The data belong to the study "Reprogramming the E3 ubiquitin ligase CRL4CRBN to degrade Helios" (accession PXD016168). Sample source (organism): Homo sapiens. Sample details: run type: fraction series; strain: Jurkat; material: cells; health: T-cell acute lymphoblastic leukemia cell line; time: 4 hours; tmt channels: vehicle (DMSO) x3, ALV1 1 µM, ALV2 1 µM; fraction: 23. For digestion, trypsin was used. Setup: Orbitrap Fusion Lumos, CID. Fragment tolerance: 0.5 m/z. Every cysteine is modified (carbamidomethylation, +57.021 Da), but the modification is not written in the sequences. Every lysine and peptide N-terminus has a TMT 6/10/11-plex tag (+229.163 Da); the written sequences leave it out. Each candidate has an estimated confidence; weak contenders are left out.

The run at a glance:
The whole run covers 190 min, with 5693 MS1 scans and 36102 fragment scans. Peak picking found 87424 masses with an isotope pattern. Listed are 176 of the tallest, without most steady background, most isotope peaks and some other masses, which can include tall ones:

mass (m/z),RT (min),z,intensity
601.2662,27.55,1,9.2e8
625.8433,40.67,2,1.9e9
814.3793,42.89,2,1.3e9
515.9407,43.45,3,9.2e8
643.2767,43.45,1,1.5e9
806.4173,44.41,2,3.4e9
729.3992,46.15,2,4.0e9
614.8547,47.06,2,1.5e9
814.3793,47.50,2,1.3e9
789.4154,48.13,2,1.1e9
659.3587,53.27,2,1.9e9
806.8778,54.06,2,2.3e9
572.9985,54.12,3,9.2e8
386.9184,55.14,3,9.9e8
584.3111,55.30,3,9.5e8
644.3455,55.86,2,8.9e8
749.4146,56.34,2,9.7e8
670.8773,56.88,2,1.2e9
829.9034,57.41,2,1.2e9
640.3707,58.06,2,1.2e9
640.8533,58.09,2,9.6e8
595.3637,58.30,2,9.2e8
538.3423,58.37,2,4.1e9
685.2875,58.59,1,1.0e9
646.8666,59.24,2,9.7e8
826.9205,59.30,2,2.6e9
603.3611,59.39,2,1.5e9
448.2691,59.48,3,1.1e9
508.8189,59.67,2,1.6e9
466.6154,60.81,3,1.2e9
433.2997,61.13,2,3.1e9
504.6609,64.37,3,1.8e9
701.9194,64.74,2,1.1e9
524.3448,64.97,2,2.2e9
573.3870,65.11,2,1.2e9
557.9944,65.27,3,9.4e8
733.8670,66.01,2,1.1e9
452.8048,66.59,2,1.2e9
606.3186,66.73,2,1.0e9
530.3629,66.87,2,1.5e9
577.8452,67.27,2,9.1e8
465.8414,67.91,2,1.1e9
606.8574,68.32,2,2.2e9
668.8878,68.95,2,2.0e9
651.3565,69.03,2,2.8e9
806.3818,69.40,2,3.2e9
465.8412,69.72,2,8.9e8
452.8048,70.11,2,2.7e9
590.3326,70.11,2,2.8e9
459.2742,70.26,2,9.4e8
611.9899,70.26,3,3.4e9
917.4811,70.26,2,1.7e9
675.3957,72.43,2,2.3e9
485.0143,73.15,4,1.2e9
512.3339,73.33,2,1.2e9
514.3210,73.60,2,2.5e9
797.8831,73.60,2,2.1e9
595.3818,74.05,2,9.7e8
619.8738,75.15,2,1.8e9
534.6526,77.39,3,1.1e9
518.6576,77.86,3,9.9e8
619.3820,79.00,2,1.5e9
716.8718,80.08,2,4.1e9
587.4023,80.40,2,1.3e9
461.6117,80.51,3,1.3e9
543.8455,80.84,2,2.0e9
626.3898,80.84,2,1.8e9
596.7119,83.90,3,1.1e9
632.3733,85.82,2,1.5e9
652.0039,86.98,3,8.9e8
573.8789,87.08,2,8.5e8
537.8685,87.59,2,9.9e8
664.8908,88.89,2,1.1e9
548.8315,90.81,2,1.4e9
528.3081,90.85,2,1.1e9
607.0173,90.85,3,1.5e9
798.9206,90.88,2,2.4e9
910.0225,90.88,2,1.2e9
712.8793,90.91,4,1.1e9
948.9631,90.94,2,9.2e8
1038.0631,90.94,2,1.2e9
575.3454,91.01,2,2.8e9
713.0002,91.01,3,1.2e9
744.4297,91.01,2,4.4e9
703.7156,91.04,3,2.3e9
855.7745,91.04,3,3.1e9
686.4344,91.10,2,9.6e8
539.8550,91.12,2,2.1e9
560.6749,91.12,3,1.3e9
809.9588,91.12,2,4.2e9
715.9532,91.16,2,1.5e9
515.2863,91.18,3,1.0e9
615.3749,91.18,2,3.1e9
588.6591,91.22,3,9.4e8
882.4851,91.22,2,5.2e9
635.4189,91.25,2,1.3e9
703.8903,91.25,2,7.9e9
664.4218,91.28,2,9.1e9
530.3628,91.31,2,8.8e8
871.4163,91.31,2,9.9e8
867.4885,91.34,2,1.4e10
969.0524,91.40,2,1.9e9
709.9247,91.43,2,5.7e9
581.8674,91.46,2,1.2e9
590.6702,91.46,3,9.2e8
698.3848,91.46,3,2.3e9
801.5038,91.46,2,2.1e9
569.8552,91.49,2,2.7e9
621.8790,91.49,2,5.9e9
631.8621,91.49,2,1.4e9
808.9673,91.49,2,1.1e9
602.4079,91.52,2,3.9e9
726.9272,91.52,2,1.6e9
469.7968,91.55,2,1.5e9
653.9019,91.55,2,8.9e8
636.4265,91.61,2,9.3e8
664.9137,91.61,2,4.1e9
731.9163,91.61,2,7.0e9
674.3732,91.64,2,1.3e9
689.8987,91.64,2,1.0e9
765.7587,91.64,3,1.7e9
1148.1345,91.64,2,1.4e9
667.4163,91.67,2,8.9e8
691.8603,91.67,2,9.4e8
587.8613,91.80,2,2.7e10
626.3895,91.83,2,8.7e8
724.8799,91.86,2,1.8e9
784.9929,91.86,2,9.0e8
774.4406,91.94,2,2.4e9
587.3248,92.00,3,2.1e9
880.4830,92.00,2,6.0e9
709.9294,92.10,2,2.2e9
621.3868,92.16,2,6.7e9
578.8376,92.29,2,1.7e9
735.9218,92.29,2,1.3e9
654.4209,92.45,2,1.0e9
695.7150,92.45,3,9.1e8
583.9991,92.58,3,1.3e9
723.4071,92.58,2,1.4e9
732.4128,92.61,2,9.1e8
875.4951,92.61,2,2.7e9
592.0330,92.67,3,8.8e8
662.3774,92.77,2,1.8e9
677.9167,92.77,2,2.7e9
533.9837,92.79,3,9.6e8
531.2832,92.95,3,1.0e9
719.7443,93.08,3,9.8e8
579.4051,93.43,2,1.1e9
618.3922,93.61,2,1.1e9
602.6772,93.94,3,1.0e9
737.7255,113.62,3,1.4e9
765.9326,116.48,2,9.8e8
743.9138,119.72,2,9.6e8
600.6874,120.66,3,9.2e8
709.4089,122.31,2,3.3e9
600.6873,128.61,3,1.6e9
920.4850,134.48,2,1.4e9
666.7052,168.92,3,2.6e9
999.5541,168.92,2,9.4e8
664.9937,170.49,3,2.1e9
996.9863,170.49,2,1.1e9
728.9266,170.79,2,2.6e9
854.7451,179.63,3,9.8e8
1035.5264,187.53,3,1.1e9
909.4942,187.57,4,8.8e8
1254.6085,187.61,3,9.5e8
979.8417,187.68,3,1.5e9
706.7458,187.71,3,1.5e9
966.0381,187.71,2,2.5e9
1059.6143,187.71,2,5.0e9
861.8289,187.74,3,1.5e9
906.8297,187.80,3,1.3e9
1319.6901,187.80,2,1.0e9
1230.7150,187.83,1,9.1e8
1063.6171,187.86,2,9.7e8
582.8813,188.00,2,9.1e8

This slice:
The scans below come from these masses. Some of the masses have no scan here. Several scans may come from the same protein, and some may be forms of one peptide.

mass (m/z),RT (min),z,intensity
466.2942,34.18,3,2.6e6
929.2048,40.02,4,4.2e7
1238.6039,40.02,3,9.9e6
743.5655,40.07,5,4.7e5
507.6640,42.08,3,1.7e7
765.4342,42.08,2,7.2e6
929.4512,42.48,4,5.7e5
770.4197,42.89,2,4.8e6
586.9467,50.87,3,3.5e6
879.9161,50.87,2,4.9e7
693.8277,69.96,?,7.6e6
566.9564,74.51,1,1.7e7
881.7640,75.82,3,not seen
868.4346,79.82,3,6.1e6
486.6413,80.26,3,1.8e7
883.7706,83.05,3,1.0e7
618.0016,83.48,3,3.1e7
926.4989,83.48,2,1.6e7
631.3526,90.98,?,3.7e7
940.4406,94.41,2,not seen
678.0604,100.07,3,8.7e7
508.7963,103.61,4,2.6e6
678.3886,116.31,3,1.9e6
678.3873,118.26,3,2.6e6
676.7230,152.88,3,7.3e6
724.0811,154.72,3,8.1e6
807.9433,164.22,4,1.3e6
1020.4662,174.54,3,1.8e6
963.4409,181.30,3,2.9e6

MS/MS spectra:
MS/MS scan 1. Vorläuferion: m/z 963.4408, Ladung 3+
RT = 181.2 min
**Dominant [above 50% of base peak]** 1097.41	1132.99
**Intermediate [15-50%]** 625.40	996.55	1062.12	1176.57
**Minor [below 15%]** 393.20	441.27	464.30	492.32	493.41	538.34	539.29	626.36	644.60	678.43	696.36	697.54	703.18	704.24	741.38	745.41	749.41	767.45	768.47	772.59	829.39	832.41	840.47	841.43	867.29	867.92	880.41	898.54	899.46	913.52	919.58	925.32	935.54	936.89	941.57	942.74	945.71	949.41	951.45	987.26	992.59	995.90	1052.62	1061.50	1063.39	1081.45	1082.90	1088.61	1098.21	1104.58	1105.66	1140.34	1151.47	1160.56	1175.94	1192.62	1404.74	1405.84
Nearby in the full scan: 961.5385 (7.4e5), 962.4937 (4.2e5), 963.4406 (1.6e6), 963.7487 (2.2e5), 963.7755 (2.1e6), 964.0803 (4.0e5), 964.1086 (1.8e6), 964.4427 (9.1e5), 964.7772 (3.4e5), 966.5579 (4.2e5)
Peak labels: 441.27 = y4 | 538.34 = y5 +P | 625.40 = y6 +S | 696.36 = y7 +A | 767.45 = y8 +A | 898.54 = y9 +M | 741.38 = b4 | 840.47 = b5 +V | 941.57 = b6 +T | 1104.58 = b7 +Y | 1404.74 = b10 +SNV | 995.90 = b16++ | 1061.50 = b17++ +M | 1097.41 = b18++ +A | 1132.99 = b19++ +A | 749.41 = y8-H2O | 880.41 = y9-H2O | 1052.62 = b17-H2O++ | 913.52 = a6 | 539.29 = y5 iso1 | 626.36 = y6 iso1 | 697.54 = y7 iso1 | 768.47 = y8 iso1 | 841.43 = b5 iso1 | 899.46 = y9 iso1 | 1105.66 = b7 iso1 | 1405.84 = b10 iso1
Ranking: {"CFGFVTYSNVEEADAAMAASPHAVD": "very strong"}
Protein: Heterogeneous nuclear ribonucleoprotein A0 (HNRNPA0, Q13151)

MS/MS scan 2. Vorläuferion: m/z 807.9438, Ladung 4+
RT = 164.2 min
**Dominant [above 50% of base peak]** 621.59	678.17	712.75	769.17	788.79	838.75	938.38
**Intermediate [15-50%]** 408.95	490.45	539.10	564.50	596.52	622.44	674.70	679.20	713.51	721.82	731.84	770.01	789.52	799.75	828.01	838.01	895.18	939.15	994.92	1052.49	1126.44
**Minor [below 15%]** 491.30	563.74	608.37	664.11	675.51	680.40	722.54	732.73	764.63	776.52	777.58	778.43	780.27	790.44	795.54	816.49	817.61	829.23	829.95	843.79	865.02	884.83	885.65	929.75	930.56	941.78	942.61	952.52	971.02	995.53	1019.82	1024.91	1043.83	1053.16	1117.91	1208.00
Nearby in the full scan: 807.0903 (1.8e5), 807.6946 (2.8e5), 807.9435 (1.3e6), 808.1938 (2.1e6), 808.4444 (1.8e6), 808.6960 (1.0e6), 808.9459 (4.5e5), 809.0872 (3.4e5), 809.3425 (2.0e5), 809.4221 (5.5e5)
Peak labels: 539.10 = y5++ | 596.52 = y6++ +D | 674.70 = y8++ +GV | 788.79 = y10++ +NN | 838.01 = y11++ +V | 938.38 = y13++ +SL | 994.92 = y14++ +L | 1052.49 = y15++ +D | 608.37 = b3 +SQY | 816.49 = b5 +AH | 408.95 = b5++ | 490.45 = b6++ +Y | 1126.44 = b7 +F | 563.74 = b7++ | 621.59 = b8++ +D | 678.17 = b9++ +L | 721.82 = b10++ +S | 884.83 = b13++ +LVN | 941.78 = b14++ +N | 1019.82 = b16++ +GV
Ranking: {"SQYAHYFDLSLVNNGVDETLKK": "very strong"}
Protein: 55 kDa erythrocyte membrane protein (MPP1, Q00013)

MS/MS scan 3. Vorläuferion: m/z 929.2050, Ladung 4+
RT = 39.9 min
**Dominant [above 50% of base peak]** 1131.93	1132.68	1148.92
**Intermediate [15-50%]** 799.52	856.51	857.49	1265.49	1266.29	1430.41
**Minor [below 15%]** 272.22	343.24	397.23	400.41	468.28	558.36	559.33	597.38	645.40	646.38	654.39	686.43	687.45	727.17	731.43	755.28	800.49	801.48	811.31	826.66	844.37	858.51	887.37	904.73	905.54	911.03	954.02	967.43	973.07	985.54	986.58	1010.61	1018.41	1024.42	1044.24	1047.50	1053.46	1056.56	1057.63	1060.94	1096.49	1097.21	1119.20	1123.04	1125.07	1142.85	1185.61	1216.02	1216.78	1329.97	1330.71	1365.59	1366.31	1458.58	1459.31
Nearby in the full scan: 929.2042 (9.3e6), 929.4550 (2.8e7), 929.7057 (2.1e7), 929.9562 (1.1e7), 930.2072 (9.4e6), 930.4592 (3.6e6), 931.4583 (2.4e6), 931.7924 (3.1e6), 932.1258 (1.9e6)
Peak labels: 272.22 = y2 +PR | 343.24 = y3 +A | 645.40 = y6 +SSQ | 799.52 = y8 +PG | 400.41 = y8++ | 856.51 = y9 +G | 985.54 = y10 +E | 1056.56 = y11 +A | 1185.61 = y12 +E | 954.02 = y20++ | 731.43 = y22+++ +ER | 1366.31 = y28++ | 686.43 = b5 | 904.73 = b16++ | 1131.93 = b21++ | 1265.49 = b24++ +PAV | 1458.58 = b28++ | 967.43 = y10-H2O | 558.36 = y5 or b4 | 1096.49 = y22++ or b20++ | 646.38 = y6 iso1 | 687.45 = b5 iso1 | 800.49 = y8 iso1 | 857.49 = y9 iso1 | 986.58 = y10 iso1 | 1057.63 = y11 iso1
Ranking: {"SSPGQPEAGPEGAQERPSQAAPAVEAEGPGSSQAPR": "very strong"}
Protein: Alpha-taxilin (TXLNA, P40222)

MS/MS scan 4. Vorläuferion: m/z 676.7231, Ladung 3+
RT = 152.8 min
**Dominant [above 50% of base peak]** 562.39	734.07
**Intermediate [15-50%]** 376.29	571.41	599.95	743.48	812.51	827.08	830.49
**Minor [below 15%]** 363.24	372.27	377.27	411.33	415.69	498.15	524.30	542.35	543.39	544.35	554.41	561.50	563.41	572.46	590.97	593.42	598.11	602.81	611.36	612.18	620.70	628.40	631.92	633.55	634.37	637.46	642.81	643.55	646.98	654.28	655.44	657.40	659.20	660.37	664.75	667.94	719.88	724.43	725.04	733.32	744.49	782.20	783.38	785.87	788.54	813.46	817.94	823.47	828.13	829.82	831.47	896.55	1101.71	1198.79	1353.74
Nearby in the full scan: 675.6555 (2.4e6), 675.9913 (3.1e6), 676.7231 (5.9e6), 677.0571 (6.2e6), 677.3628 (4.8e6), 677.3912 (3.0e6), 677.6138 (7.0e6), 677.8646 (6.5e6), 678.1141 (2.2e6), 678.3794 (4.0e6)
Peak labels: 376.29 = y1 +K | 562.39 = y2 +W | 788.54 = y4 +LI | 1101.71 = y7 +PTD | 1198.79 = y8 +P | 599.95 = y8++ | 643.55 = y9++ +S | 571.41 = b4 | 743.48 = b6 +TA | 830.49 = b7 +S | 1353.74 = b12 | 734.07 = b13++ +I | 827.08 = b14++ +W | 544.35 = y2-H2O | 542.35 = y7-H2O++ | 655.44 = b5-NH3 | 812.51 = b7-H2O | 725.04 = b13-H2O++ | 377.27 = y1 iso1 | 572.46 = b4 iso1 | 744.49 = b6 iso1 | 831.47 = b7 iso1
Ranking: {"NAGVTASPPTDLIWK": "very strong"}
Protein: Lamin-B1 (LMNB1, P20700)

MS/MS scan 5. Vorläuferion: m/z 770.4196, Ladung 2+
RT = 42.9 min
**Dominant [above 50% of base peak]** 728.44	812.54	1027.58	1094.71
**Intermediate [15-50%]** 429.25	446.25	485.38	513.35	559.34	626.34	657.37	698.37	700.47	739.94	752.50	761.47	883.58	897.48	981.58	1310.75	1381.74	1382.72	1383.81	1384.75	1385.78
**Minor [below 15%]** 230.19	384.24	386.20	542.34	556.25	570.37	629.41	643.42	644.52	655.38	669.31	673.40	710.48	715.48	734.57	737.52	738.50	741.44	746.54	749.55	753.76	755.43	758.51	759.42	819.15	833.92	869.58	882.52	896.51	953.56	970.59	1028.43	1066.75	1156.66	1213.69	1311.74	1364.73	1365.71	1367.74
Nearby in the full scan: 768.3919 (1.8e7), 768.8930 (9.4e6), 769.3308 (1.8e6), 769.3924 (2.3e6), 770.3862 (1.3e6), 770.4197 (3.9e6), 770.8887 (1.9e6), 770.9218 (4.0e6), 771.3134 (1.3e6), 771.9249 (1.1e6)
Peak labels: 446.25 = y4 | 559.34 = y5 +L | 715.48 = y7 +GV | 812.54 = y8 +P | 883.58 = y9 +A | 970.59 = y10 +S | 1027.58 = y11 +G | 1156.66 = y12 +E | 1213.69 = y13 +G | 384.24 = b2 +PG | 513.35 = b3 +E | 570.37 = b4 +G | 657.37 = b5 +S | 728.44 = b6 +A | 882.52 = b8 +PG | 981.58 = b9 +V | 1094.71 = b10 +L | 1365.71 = b13 +PSS | 429.25 = y4-NH3 | 698.37 = y7-NH3 | 710.48 = b6-H2O | 485.38 = a3 | 629.41 = a5 | 700.47 = a6 | 1066.75 = a10 | 542.34 = a4 or y5-NH3 | 953.56 = y10-NH3 or a9 | 761.47 = precursor-H2O++ | 1028.43 = y11 iso1
Ranking: {"PGEGSAPGVLPSSR": "very strong"}
Protein: Pleckstrin homology domain-containing family A member 2 (PLEKHA2, Q9HB19)

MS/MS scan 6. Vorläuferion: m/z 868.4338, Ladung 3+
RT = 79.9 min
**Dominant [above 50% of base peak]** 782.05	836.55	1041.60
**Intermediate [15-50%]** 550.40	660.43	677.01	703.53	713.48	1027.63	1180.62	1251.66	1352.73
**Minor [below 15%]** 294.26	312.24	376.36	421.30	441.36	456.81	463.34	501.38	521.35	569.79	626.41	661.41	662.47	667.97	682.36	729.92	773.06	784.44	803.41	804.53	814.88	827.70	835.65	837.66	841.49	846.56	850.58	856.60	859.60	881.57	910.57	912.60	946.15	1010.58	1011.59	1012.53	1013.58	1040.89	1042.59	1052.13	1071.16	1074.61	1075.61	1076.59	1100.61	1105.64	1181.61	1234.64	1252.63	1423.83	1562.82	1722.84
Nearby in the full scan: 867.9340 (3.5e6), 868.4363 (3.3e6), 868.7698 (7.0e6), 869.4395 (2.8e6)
Peak labels: 376.36 = y1 +K | 463.34 = y2 +S | 550.40 = y3 +S | 881.57 = y6 +PAY | 441.36 = y6++ | 1352.73 = y11 | 677.01 = y11++ | 1562.82 = y13 +PI | 782.05 = y13++ | 846.56 = y14++ +E | 1052.13 = y19++ | 501.38 = b3 +EAA | 841.49 = b7 | 421.30 = b7++ | 912.60 = b8 +A | 1041.60 = b9 +E | 521.35 = b9++ | 1251.66 = b11 +PI | 626.41 = b11++ | 703.53 = b13++ +T(-h2o)A | 804.53 = b15++ +DS | 1722.84 = b16 +D | 1027.63 = b19++ +PAY | 1071.16 = b20++ +S | 1180.62 = y9-H2O | 773.06 = y13-H2O++ | 1105.64 = b21-H2O++ | 1013.58 = a9 | 713.48 = y4 or b5 | 784.44 = b6 or y5 | 1042.59 = b9 iso1
Ranking: {"EAAPDAGAEPIT(-h2o)ADSDPAYSSK": "weak", "EAAPDAGAEPITAD(-h2o)SDPAYSSK": "very weak", "EAAPDAGAEPITADSD(-h2o)PAYSSK": "very weak"}
Protein: Cell cycle and apoptosis regulator protein 2 (CCAR2, Q8N163)

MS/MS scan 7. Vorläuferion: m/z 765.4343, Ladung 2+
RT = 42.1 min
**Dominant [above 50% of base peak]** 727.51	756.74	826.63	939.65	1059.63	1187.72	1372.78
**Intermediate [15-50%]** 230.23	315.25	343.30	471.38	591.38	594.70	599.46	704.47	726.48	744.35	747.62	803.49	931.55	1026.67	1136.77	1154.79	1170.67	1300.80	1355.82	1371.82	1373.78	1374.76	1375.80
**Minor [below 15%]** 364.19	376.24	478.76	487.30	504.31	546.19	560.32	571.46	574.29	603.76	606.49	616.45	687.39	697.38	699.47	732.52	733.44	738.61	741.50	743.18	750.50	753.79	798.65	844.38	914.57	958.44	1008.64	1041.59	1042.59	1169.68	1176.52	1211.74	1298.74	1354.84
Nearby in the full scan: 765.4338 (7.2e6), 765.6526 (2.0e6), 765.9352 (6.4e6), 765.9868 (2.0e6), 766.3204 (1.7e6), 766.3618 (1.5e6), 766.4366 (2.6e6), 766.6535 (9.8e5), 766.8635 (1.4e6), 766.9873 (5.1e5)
Peak labels: 376.24 = y4 | 504.31 = y5 +Q | 591.38 = y6 +S | 704.47 = y7 +L | 803.49 = y8 +V | 931.55 = y9 +Q | 1059.63 = y10 +Q | 1187.72 = y11 +Q | 594.70 = y11++ | 343.30 = b1 +L | 471.38 = b2 +Q | 599.46 = b3 +Q | 727.51 = b4 +Q | 826.63 = b5 +V | 939.65 = b6 +L | 1026.67 = b7 +S | 1154.79 = b8 +Q | 1211.74 = b9 +G | 1298.74 = b10 +S | 1355.82 = b11 +G | 487.30 = y5-NH3 | 574.29 = y6-NH3 | 687.39 = y7-NH3 | 914.57 = y9-NH3 | 1041.59 = y10-H2O | 1042.59 = y10-NH3 | 1169.68 = y11-H2O | 1170.67 = y11-NH3 | 1008.64 = b7-H2O | 1136.77 = b8-H2O | 315.25 = a1 | 571.46 = a3 | 699.47 = a4 | 798.65 = a5 | 756.74 = precursor-H2O++
Ranking: {"LQQQVLSQGSGR": "very strong"}
Protein: Homeobox protein SIX6 (SIX6, O95475)

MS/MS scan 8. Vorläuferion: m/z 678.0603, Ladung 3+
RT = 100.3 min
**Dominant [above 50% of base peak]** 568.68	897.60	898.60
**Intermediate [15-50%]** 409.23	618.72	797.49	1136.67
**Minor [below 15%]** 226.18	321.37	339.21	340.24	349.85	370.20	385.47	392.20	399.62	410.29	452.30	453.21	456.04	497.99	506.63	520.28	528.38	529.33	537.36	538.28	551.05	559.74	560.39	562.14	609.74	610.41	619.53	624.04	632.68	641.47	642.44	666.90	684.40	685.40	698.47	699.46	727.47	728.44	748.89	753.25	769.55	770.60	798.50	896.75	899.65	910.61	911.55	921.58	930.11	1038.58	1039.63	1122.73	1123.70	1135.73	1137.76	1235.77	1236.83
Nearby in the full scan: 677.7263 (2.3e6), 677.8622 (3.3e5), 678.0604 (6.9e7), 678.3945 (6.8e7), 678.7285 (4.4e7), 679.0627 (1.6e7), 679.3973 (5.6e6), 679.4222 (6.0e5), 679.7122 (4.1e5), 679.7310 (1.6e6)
Peak labels: 409.23 = y3 +PHR | 537.36 = y4 +Q | 684.40 = y5 +F | 797.49 = y6 +I | 910.61 = y7 +L | 1038.58 = y8 +Q | 1135.73 = y9 +P | 568.68 = y9++ | 528.38 = b3 +QGI | 641.47 = b4 +L | 698.47 = b5 +G | 769.55 = b6 +A | 897.60 = b7 +Q | 1122.73 = b9 +PQ | 562.14 = b9++ | 1235.77 = b10 +L | 618.72 = b10++ | 410.29 = y3 iso1 | 529.33 = b3 iso1 | 538.28 = y4 iso1 | 642.44 = b4 iso1 | 699.46 = b5 iso1 | 798.50 = y6 iso1 | 1123.70 = b9 iso1
Ranking: {"QGILGAQPQLIFQPHR": "very strong"}
Protein: Cell cycle and apoptosis regulator protein 2 (CCAR2, Q8N163)

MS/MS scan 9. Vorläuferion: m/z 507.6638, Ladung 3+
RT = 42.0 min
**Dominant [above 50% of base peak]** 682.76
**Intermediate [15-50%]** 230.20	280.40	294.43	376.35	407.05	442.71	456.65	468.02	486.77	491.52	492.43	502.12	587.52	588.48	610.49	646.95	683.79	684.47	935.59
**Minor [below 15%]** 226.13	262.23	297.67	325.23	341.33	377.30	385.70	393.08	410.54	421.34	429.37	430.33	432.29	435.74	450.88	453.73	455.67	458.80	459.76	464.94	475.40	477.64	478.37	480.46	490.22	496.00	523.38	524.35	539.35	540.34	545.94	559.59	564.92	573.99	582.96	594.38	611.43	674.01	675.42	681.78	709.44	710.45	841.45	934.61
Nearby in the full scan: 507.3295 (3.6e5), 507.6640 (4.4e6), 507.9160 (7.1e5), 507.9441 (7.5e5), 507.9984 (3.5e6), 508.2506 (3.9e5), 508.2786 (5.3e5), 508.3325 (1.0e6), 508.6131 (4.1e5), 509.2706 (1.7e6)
Peak labels: 376.35 = y1 +K | 539.35 = y2 +Y | 610.49 = y3 +A | 709.44 = y4 +V | 934.61 = y6 +PQ | 468.02 = y6++ | 587.52 = b1 +K | 294.43 = b1++ | 684.47 = b2 +P | 407.05 = b3++ +Q | 456.65 = b4++ +V | 559.59 = a1 | 502.12 = precursor-H2O+++ | 377.30 = y1 iso1
Ranking: {"KPQVAYK": "very strong"}
Protein: Pleckstrin homology domain-containing family A member 2 (PLEKHA2, Q9HB19)

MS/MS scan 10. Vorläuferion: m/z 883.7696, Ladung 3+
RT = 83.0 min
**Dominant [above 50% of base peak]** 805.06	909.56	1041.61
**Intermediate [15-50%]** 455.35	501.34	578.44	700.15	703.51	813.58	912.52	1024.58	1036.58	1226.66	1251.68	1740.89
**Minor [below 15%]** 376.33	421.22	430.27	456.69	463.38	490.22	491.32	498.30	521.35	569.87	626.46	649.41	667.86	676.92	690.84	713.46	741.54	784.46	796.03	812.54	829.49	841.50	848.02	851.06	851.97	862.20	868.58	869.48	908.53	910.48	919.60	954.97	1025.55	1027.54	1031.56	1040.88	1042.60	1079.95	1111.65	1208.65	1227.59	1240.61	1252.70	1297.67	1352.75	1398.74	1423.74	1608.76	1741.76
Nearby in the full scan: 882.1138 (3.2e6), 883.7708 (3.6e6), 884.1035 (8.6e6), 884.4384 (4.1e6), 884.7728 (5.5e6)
Peak labels: 376.33 = y1 +K | 491.32 = y2 +S(fo) | 578.44 = y3 +S | 741.54 = y4 +Y | 812.54 = y5 +A | 909.56 = y6 +P | 455.35 = y6++ | 1024.58 = y7 +D | 1111.65 = y8 +S | 1226.66 = y9 +D | 1297.67 = y10 +A | 649.41 = y10++ | 1398.74 = y11 +T | 700.15 = y11++ | 1608.76 = y13 +PI | 805.06 = y13++ | 869.48 = y14++ +E | 430.27 = b2 +EA | 501.34 = b3 +A | 713.46 = b5 +PD | 784.46 = b6 +A | 841.50 = b7 +G | 912.52 = b8 +A | 1041.61 = b9 +E | 1251.68 = b11 +PI | 626.46 = b11++ | 1352.75 = b12 +T | 676.92 = b12++ | 1423.74 = b13 +A | 813.58 = b15++ +DS | 1740.89 = b16 +D | 919.60 = b17++ +P | 954.97 = b18++ +A | 1036.58 = b19++ +Y | 1208.65 = y9-H2O | 796.03 = y13-H2O++ | 703.51 = b13-H2O++ | 1027.54 = b19-H2O++ | 1025.55 = y7 iso1 | 1042.60 = b9 iso1 | 1227.59 = y9 iso1 | 1252.70 = b11 iso1 | 1741.76 = b16 iso1
Ranking: {"EAAPDAGAEPITADSDPAYSS(fo)K": "moderate", "EAAPDAGAEPITADSDPAYS(fo)SK": "very weak"}
Protein: Cell cycle and apoptosis regulator protein 2 (CCAR2, Q8N163)

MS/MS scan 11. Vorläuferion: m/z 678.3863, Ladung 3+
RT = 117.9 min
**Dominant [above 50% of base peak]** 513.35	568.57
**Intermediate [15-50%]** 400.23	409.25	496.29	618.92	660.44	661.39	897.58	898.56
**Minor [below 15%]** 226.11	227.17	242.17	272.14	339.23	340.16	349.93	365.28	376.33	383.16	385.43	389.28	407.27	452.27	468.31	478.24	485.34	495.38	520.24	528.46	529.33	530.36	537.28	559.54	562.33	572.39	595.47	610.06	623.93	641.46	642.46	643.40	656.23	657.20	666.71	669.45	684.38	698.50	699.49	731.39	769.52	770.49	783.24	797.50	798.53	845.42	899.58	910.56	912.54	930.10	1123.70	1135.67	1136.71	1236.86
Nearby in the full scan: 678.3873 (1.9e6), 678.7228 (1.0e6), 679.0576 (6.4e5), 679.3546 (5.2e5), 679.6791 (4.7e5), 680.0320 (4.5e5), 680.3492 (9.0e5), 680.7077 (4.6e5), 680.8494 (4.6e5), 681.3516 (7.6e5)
Peak labels: 409.25 = y3 +PHR | 537.28 = y4 +Q | 684.38 = y5 +F | 797.50 = y6 +I | 910.56 = y7 +L | 1135.67 = y9 +PQ | 568.57 = y9++ | 528.46 = b3 +QGI | 641.46 = b4 +L | 698.50 = b5 +G | 769.52 = b6 +A | 385.43 = b6++ | 898.56 = b7 +Q(deam) | 1123.70 = b9 +PQ | 562.33 = b9++ | 1236.86 = b10 +L | 618.92 = b10++ | 930.10 = b15++ | 798.53 = y6 iso1 | 899.58 = b7 iso1
Ranking: {"QGILGAQ(deam)PQLIFQPHR": "very weak", "QGILGAQPQ(deam)LIFQPHR": "very weak", "Q(deam)GILGAQPQLIFQPHR": "very weak"}
Protein: Cell cycle and apoptosis regulator protein 2 (CCAR2, Q8N163)

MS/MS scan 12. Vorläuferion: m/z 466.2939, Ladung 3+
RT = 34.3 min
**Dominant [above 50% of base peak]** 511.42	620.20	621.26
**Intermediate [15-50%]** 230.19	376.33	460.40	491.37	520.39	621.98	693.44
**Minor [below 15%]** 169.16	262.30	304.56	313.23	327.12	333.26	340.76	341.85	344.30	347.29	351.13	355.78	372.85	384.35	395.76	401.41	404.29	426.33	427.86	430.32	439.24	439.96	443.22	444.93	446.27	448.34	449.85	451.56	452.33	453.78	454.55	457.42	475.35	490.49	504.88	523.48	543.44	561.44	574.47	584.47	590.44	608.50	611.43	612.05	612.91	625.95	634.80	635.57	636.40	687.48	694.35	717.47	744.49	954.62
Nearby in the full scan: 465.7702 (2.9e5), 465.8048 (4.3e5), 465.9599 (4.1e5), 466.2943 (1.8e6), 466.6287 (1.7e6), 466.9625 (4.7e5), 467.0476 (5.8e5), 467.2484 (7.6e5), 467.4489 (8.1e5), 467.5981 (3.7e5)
Peak labels: 376.33 = y1 +K | 491.37 = y2 +D | 590.44 = y3 +V | 687.48 = y4 +P | 344.30 = y4++ | 744.49 = y5 +G | 372.85 = y5++ | 954.62 = y7 +PL | 355.78 = b5++ | 404.29 = b6++ +P | 511.42 = b8++ +VD | 426.33 = b2-NH3 | 693.44 = b5-NH3 | 460.40 = precursor-H2O+++ | 694.35 = b5-NH3 iso1
Ranking: {"GRPLGPVDK": "very strong"}
Protein: Homeobox protein SIX6 (SIX6, O95475) (or a close relative)

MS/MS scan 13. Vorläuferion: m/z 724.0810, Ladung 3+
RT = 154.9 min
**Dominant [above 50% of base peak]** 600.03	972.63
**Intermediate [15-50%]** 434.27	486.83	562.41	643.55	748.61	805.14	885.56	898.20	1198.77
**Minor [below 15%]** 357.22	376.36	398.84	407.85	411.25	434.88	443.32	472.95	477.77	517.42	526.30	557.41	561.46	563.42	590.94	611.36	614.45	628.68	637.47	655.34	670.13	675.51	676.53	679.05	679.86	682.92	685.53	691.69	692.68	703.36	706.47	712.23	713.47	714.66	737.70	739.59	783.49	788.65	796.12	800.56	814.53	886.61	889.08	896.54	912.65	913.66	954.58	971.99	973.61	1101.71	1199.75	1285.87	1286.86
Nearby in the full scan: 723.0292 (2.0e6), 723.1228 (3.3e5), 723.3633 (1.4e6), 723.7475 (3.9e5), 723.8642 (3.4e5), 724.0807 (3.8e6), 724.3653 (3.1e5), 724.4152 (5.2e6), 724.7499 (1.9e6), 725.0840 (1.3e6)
Compared with scan 4, this peptide measures about 142.07 Da heavier. The peaks in common include that scan's y1, y2, y4, y7, y8, y8++ and y9++. Shifted by that mass, divided by the ion's charge: scan 4's b4 to 713.47 (b6 here), b6 to 885.56 (b8 here), b7 to 972.63 (b9 here), b13++ to 805.14 (b15++ here), b14++ to 898.20 (b16++ here).
Peak labels: 376.36 = y1 +K | 562.41 = y2 +W | 675.51 = y3 +I | 788.65 = y4 +L | 1101.71 = y7 +PTD | 1198.77 = y8 +P | 600.03 = y8++ | 1285.87 = y9 +S | 643.55 = y9++ | 679.05 = y10++ +A | 557.41 = b4 | 614.45 = b5 +G | 713.47 = b6 +V | 814.53 = b7 +T | 885.56 = b8 +A | 972.63 = b9 +S | 486.83 = b9++ | 748.61 = b14++ | 805.14 = b15++ +I | 898.20 = b16++ +W | 434.27 = b8-H2O++ | 954.58 = b9-H2O | 682.92 = b13-H2O++ | 796.12 = b15-H2O++ | 889.08 = b16-H2O++ | 685.53 = a6 | 563.42 = y2 iso1 | 676.53 = y3 iso1 | 714.66 = b6 iso1 | 973.61 = b9 iso1 | 1199.75 = y8 iso1 | 1286.86 = y9 iso1
Ranking: {"AANAGVTASPPTDLIWK": "very strong"}
Protein: Lamin-B1 (LMNB1, P20700)

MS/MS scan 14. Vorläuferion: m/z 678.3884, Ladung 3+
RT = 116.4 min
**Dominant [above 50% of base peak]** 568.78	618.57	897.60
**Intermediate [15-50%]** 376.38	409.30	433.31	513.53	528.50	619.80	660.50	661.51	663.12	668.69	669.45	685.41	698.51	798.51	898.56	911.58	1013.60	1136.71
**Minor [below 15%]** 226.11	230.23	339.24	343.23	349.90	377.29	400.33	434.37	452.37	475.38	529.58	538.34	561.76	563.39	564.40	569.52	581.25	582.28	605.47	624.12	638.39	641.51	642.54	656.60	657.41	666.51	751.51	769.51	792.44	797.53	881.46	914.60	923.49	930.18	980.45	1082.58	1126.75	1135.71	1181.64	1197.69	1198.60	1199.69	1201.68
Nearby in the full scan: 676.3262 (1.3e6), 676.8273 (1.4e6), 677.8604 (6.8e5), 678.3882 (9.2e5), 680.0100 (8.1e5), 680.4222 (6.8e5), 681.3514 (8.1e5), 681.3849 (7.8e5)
Against scan 8, this peptide measures about 0.98 Da heavier. The peaks in common include scan 8's b3, b4, b5, b6, b7, b10++, y3 and y9++.
Peak labels: 409.30 = y3 +PHR | 538.34 = y4 +Q(deam) | 685.41 = y5 +F | 343.23 = y5++ | 798.51 = y6 +I | 911.58 = y7 +L | 1136.71 = y9 +PQ | 568.78 = y9++ | 668.69 = y11++ +AQ | 528.50 = b3 +QGI | 641.51 = b4 +L | 698.51 = b5 +G | 769.51 = b6 +A | 897.60 = b7 +Q | 618.57 = b10++ +PQL | 930.18 = b15++ | 751.51 = b6-H2O | 898.56 = b7 iso1
Ranking: {"QGILGAQPQLIFQ(deam)PHR": "very strong"}
Protein: Cell cycle and apoptosis regulator protein 2 (CCAR2, Q8N163)

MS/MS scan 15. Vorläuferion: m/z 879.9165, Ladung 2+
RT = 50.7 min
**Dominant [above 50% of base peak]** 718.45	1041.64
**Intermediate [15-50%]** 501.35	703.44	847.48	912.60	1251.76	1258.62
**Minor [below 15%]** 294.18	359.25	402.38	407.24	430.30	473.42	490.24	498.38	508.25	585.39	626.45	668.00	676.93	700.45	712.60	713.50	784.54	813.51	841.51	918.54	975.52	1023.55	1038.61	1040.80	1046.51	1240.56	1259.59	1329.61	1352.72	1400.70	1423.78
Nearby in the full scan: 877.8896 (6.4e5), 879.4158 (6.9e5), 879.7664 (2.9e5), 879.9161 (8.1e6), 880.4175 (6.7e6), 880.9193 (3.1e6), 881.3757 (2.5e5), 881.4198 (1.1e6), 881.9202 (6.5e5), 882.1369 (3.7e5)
Peak labels: 407.24 = y4 | 508.25 = y5 +T | 718.45 = y7 +PI | 847.48 = y8 +E | 975.52 = y10 +GA | 1046.51 = y11 +A | 1258.62 = y13 +PD | 1329.61 = y14 +A | 359.25 = b1 +E | 430.30 = b2 +A | 501.35 = b3 +A | 713.50 = b5 +PD | 784.54 = b6 +A | 841.51 = b7 +G | 912.60 = b8 +A | 1041.64 = b9 +E | 1251.76 = b11 +PI | 1352.72 = b12 +T | 1423.78 = b13 +A | 700.45 = y7-H2O | 1023.55 = b9-H2O | 402.38 = a2 | 473.42 = a3 | 813.51 = a7 | 1259.59 = y13 iso1
Ranking: {"EAAPDAGAEPITADSD": "very strong"}
Protein: Cell cycle and apoptosis regulator protein 2 (CCAR2, Q8N163)

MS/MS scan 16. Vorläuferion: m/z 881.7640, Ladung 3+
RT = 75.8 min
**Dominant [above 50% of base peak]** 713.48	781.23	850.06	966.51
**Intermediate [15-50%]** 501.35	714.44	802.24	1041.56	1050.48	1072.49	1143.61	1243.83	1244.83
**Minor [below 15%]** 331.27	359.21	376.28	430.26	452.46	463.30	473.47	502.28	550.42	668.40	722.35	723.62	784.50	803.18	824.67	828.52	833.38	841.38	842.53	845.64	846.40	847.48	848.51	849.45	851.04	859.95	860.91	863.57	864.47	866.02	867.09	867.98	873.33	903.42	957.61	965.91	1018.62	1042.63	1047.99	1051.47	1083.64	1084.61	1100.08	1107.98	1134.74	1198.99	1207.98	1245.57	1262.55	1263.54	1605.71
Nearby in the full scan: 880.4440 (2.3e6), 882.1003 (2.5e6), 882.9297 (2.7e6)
Peak labels: -
Ranking: unidentified

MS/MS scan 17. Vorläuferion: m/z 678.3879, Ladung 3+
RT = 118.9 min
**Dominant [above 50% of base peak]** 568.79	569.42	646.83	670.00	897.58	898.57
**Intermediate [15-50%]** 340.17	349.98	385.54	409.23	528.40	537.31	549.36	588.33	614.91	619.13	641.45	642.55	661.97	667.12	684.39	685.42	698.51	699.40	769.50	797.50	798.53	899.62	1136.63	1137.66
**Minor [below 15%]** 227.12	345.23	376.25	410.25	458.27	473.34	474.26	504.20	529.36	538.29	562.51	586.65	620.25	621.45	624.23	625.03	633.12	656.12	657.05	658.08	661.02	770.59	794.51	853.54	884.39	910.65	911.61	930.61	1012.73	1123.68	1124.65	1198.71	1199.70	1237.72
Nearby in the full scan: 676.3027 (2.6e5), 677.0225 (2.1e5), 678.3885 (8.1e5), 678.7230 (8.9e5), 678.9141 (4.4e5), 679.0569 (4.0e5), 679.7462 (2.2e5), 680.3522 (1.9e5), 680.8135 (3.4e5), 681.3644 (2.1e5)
Same precursor as scan 14, but 3 min later. A modification may sit on another residue here, which would move the fragments between the two sites. The peaks in common include that scan's b3, b4, b5, b6, b7, y3, y9 and y9++.
Peak labels: 409.23 = y3 +PHR | 537.31 = y4 +Q | 684.39 = y5 +F | 797.50 = y6 +I | 910.65 = y7 +L | 1136.63 = y9 +PQ(deam) | 568.79 = y9++ | 633.12 = y10++ +Q | 528.40 = b3 +QGI | 641.45 = b4 +L | 698.51 = b5 +G | 769.50 = b6 +A | 897.58 = b7 +Q | 1123.68 = b9 +PQ(deam) | 562.51 = b9++ | 619.13 = b10++ +L | 410.25 = y3 iso1 | 699.40 = b5 iso1 | 770.59 = b6 iso1 | 1124.65 = b9 iso1
Ranking: {"QGILGAQPQ(deam)LIFQPHR": "strong"}
Protein: Cell cycle and apoptosis regulator protein 2 (CCAR2, Q8N163)

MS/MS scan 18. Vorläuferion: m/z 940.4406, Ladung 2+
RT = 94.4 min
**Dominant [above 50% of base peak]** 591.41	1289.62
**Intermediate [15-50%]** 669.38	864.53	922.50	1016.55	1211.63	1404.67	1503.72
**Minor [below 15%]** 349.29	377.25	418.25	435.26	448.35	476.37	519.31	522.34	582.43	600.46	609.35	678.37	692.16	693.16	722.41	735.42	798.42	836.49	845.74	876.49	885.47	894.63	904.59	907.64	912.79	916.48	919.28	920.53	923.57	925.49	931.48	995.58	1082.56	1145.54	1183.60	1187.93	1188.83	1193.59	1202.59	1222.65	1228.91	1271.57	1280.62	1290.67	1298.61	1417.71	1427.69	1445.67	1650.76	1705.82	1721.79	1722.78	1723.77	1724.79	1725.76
Peak labels: 435.26 = y3 +PYR | 582.43 = y4 +F | 669.38 = y5 +S | 798.42 = y6 +E | 885.47 = y7 +S | 1016.55 = y8 +M | 1145.54 = y9 +E | 1202.59 = y10 +G | 1289.62 = y11 +S | 1404.67 = y12 +D | 1503.72 = y13 +V | 377.25 = b1 +F | 476.37 = b2 +V | 591.41 = b3 +D | 678.37 = b4 +S | 735.42 = b5 +G | 864.53 = b6 +E | 995.58 = b7 +M | 1082.56 = b8 +S | 1211.63 = b9 +E | 1298.61 = b10 +S | 1445.67 = b11 +F | 1705.82 = b13 +PY | 418.25 = y3-NH3 | 1271.57 = y11-H2O | 1193.59 = b9-H2O | 1280.62 = b10-H2O | 1427.69 = b11-H2O | 349.29 = a1 | 448.35 = a2 | 836.49 = a6 | 1183.60 = a9 | 1417.71 = a11 | 931.48 = precursor-H2O++ | 1290.67 = y11 iso1
Ranking: {"FVDSGEMSESFPYR": "very strong"}
Protein: CREB-binding protein (CREBBP, Q92793)

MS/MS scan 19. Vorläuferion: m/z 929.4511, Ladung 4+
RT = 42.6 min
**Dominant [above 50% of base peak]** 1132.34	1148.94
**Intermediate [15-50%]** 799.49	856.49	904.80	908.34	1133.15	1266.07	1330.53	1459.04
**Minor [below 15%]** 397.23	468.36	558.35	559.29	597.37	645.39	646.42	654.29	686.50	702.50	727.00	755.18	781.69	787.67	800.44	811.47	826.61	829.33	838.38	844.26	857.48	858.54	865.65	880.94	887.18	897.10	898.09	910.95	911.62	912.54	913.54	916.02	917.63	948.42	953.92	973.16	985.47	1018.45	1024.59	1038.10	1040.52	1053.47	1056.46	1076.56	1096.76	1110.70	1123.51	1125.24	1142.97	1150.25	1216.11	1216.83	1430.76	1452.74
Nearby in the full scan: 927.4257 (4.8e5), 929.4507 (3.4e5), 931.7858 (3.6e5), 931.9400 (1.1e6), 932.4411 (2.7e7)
Relative to scan 3, the neutral mass is about 0.98 Da heavier. Shared peaks include that scan's b5, b21++, b28++, y6, y8, y9, y10 and y11.
Peak labels: 645.39 = y6 | 702.50 = y7 +G | 799.49 = y8 +P | 856.49 = y9 +G | 985.47 = y10 +E | 1056.46 = y11 +A | 1452.74 = y15 | 727.00 = y15++ | 1053.47 = y32+++ | 686.50 = b5 | 1040.52 = b9 | 1132.34 = b21++ | 1266.07 = b24++ +PAV | 1330.53 = b25++ +E | 1459.04 = b28++ +AEG | 838.38 = y9-H2O | 558.35 = y5 or b4 | 1096.76 = y22++ or b20++ | 646.42 = y6 iso1 | 800.44 = y8 iso1 | 857.48 = y9 iso1
Ranking: {"SSPGQPEAGPEGAQ(deam)ERPSQAAPAVEAEGPGSSQAPR": "moderate", "SSPGQPEAGPEGAQERPSQ(deam)AAPAVEAEGPGSSQAPR": "very weak", "SSPGQPEAGPEGAQER(cit)PSQAAPAVEAEGPGSSQAPR": "very weak"}
Protein: Alpha-taxilin (TXLNA, P40222)

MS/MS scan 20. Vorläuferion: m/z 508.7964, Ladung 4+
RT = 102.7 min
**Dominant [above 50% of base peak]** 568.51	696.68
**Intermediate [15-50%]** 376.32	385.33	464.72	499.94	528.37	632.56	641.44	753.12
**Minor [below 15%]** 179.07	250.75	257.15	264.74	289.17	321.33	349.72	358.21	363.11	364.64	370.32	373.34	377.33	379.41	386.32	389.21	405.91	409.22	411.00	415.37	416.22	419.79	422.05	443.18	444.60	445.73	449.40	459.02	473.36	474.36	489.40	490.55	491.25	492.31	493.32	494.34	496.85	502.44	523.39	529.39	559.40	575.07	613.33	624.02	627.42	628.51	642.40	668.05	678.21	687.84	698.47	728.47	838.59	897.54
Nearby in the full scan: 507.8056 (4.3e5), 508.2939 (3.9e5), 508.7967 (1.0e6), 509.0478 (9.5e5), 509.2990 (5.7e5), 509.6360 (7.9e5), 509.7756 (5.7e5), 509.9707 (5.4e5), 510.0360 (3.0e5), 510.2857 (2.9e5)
Same neutral mass as scan 8, in a different charge state, but 2 min later. The peaks in common include scan 8's b3, b4, b5, b7, y3 and y9++.
Peak labels: 409.22 = y3 +PHR | 568.51 = y9++ | 379.41 = y9+++ | 632.56 = y10++ +Q | 668.05 = y11++ +A | 696.68 = y12++ +G | 464.72 = y12+++ | 753.12 = y13++ +L | 502.44 = y13+++ | 358.21 = b1 +Q | 415.37 = b2 +G | 528.37 = b3 +I | 641.44 = b4 +L | 321.33 = b4++ | 698.47 = b5 +G | 349.72 = b5++ | 385.33 = b6++ +A | 897.54 = b7 +Q | 416.22 = b2 iso1 | 529.39 = b3 iso1 | 642.40 = b4 iso1
Ranking: {"QGILGAQPQLIFQPHR": "very strong"}
Protein: Cell cycle and apoptosis regulator protein 2 (CCAR2, Q8N163)

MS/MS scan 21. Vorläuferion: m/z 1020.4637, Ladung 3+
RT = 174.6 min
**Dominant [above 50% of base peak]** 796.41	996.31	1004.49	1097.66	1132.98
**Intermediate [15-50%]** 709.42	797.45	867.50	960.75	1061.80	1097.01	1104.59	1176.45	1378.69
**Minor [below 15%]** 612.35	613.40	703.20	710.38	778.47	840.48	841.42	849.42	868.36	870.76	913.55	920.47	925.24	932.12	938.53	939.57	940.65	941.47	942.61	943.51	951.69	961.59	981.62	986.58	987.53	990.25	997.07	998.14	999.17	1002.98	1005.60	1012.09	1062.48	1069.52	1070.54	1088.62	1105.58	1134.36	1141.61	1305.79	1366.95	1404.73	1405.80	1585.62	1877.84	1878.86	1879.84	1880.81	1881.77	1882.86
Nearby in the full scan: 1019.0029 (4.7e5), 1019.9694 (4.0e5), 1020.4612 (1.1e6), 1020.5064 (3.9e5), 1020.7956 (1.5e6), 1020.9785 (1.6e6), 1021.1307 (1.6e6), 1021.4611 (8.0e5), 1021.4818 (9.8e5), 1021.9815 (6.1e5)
Relative to scan 1, the neutral mass is about 171.07 Da heavier. Recurring here: that scan's b5, b6, b7, b10, b16++, b17++, b18++ and b19++. Moved by the same mass: that scan's y4 to 612.35 (y6 here), y5 to 709.42 (y7 here), y6 to 796.41 (y8 here), y7 to 867.50 (y9 here), y8 to 938.53 (y10 here).
Peak labels: 612.35 = y6 | 709.42 = y7 +P | 796.41 = y8 +S | 867.50 = y9 +A | 938.53 = y10 +A | 1069.52 = y11 +M | 840.48 = b5 | 941.47 = b6 +T | 1104.59 = b7 +Y | 1305.79 = b9 +SN | 1404.73 = b10 +V | 925.24 = b14++ | 960.75 = b15++ +A | 996.31 = b16++ +A | 1061.80 = b17++ +M | 1097.01 = b18++ +A | 1132.98 = b19++ +A | 1176.45 = b20++ +S | 778.47 = y8-H2O | 849.42 = y9-H2O | 920.47 = y10-H2O | 951.69 = b15-H2O++ | 913.55 = a6 | 613.40 = y6 iso1 | 710.38 = y7 iso1 | 797.45 = y8 iso1 | 841.42 = b5 iso1 | 868.36 = y9 iso1 | 939.57 = y10 iso1 | 1070.54 = y11 iso1 | 1105.58 = b7 iso1
Ranking: {"CFGFVTYSNVEEADAAMAASPHAVDGN": "strong"}
Protein: Heterogeneous nuclear ribonucleoprotein A0 (HNRNPA0, Q13151)

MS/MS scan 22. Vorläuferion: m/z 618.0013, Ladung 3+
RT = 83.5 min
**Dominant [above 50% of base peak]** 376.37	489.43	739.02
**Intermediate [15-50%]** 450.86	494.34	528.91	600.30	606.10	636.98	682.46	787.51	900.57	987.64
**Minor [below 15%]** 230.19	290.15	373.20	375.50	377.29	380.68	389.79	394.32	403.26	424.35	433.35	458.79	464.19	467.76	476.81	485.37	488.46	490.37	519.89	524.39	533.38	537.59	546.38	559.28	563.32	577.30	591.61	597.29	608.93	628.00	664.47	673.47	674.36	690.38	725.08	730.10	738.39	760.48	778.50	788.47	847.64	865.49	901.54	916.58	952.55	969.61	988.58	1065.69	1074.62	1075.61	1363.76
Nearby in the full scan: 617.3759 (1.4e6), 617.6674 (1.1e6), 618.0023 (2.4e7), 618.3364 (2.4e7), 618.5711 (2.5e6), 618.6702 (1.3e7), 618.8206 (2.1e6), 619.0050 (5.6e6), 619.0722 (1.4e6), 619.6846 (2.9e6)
Peak labels: 376.37 = y1 +K | 489.43 = y2 +I | 778.50 = y4 +CE | 389.79 = y4++ | 865.49 = y5 +S | 433.35 = y5++ | 952.55 = y6 +S | 476.81 = y6++ | 1065.69 = y7 +L | 533.38 = y7++ | 559.28 = b3 +TNN | 674.36 = b4 +D | 787.51 = b5 +I | 900.57 = b6 +L | 450.86 = b6++ | 987.64 = b7 +S | 494.34 = b7++ | 1074.62 = b8 +S | 1363.76 = b10 +CE | 682.46 = b10++ | 739.02 = b11++ +I | 524.39 = y7-H2O++ | 485.37 = b7-H2O++ | 528.91 = b8-H2O++ | 608.93 = b9-H2O++ | 673.47 = b10-H2O++ | 730.10 = b11-H2O++ | 377.29 = y1 iso1 | 490.37 = y2 iso1 | 788.47 = b5 iso1 | 901.54 = b6 iso1 | 988.58 = b7 iso1 | 1075.61 = b8 iso1
Ranking: {"TNNDILSSCEIK": "very strong"}
Protein: Syntaxin-binding protein 4 (STXBP4, Q6ZWJ1)

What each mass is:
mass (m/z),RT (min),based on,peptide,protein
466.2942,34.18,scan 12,GRPLGPVDK,SIX6 (or a close relative)
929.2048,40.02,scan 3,SSPGQPEAGPEGAQERPSQAAPAVEAEGPGSSQAPR,TXLNA
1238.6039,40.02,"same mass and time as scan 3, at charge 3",SSPGQPEAGPEGAQERPSQAAPAVEAEGPGSSQAPR,TXLNA
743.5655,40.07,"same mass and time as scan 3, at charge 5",SSPGQPEAGPEGAQERPSQAAPAVEAEGPGSSQAPR,TXLNA
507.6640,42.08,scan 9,KPQVAYK,PLEKHA2
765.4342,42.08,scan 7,LQQQVLSQGSGR,SIX6
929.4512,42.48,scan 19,SSPGQPEAGPEGAQ(deam)ERPSQAAPAVEAEGPGSSQAPR (site uncertain),TXLNA
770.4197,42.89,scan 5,PGEGSAPGVLPSSR,PLEKHA2
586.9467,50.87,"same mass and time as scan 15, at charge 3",EAAPDAGAEPITADSD,CCAR2
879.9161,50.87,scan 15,EAAPDAGAEPITADSD,CCAR2
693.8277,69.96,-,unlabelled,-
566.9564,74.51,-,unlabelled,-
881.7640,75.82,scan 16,unlabelled,-
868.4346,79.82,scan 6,EAAPDAGAEPIT(-h2o)ADSDPAYSSK (site uncertain),CCAR2
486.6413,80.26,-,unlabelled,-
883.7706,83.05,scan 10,EAAPDAGAEPITADSDPAYSS(fo)K (site uncertain),CCAR2
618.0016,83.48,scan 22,TNNDILSSCEIK,STXBP4
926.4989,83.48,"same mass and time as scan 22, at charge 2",TNNDILSSCEIK,STXBP4
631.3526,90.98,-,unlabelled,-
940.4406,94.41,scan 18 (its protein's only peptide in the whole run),FVDSGEMSESFPYR,CREBBP (rests on one peptide)
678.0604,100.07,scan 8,QGILGAQPQLIFQPHR,CCAR2
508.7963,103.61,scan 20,QGILGAQPQLIFQPHR,CCAR2
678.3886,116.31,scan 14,QGILGAQPQLIFQ(deam)PHR,CCAR2
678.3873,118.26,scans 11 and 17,QGILGAQPQ(deam)LIFQPHR,CCAR2
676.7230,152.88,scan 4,NAGVTASPPTDLIWK,LMNB1
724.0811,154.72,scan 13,AANAGVTASPPTDLIWK,LMNB1
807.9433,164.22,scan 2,SQYAHYFDLSLVNNGVDETLKK,MPP1
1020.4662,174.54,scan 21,CFGFVTYSNVEEADAAMAASPHAVDGN,HNRNPA0
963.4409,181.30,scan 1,CFGFVTYSNVEEADAAMAASPHAVD,HNRNPA0

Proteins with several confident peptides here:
- Scans 1 and 21: 2 peptides of Heterogeneous nuclear ribonucleoprotein A0 (HNRNPA0, Q13151). These scans cover residues 49-75 of its 305 residues.
- Scans 4 and 13: 2 peptides of Lamin-B1 (LMNB1, P20700). These scans cover residues 500-516 of its 586 residues.
- Scans 5 and 9: 2 peptides of Pleckstrin homology domain-containing family A member 2 (PLEKHA2, Q9HB19). These scans cover residues 141-147 and 383-396 of its 425 residues.
- Scans 6, 8, 10, 11, 14, 15, 17 and 20: 3 peptides of Cell cycle and apoptosis regulator protein 2 (CCAR2, Q8N163). These scans cover residues 139-154 and 288-309 of its 923 residues.
- Scans 7 and 12: 2 peptides of Homeobox protein SIX6 (SIX6, O95475). These scans cover residues 104-112 and 192-203 of its 246 residues. 1 of the peptides could also come from a close relative.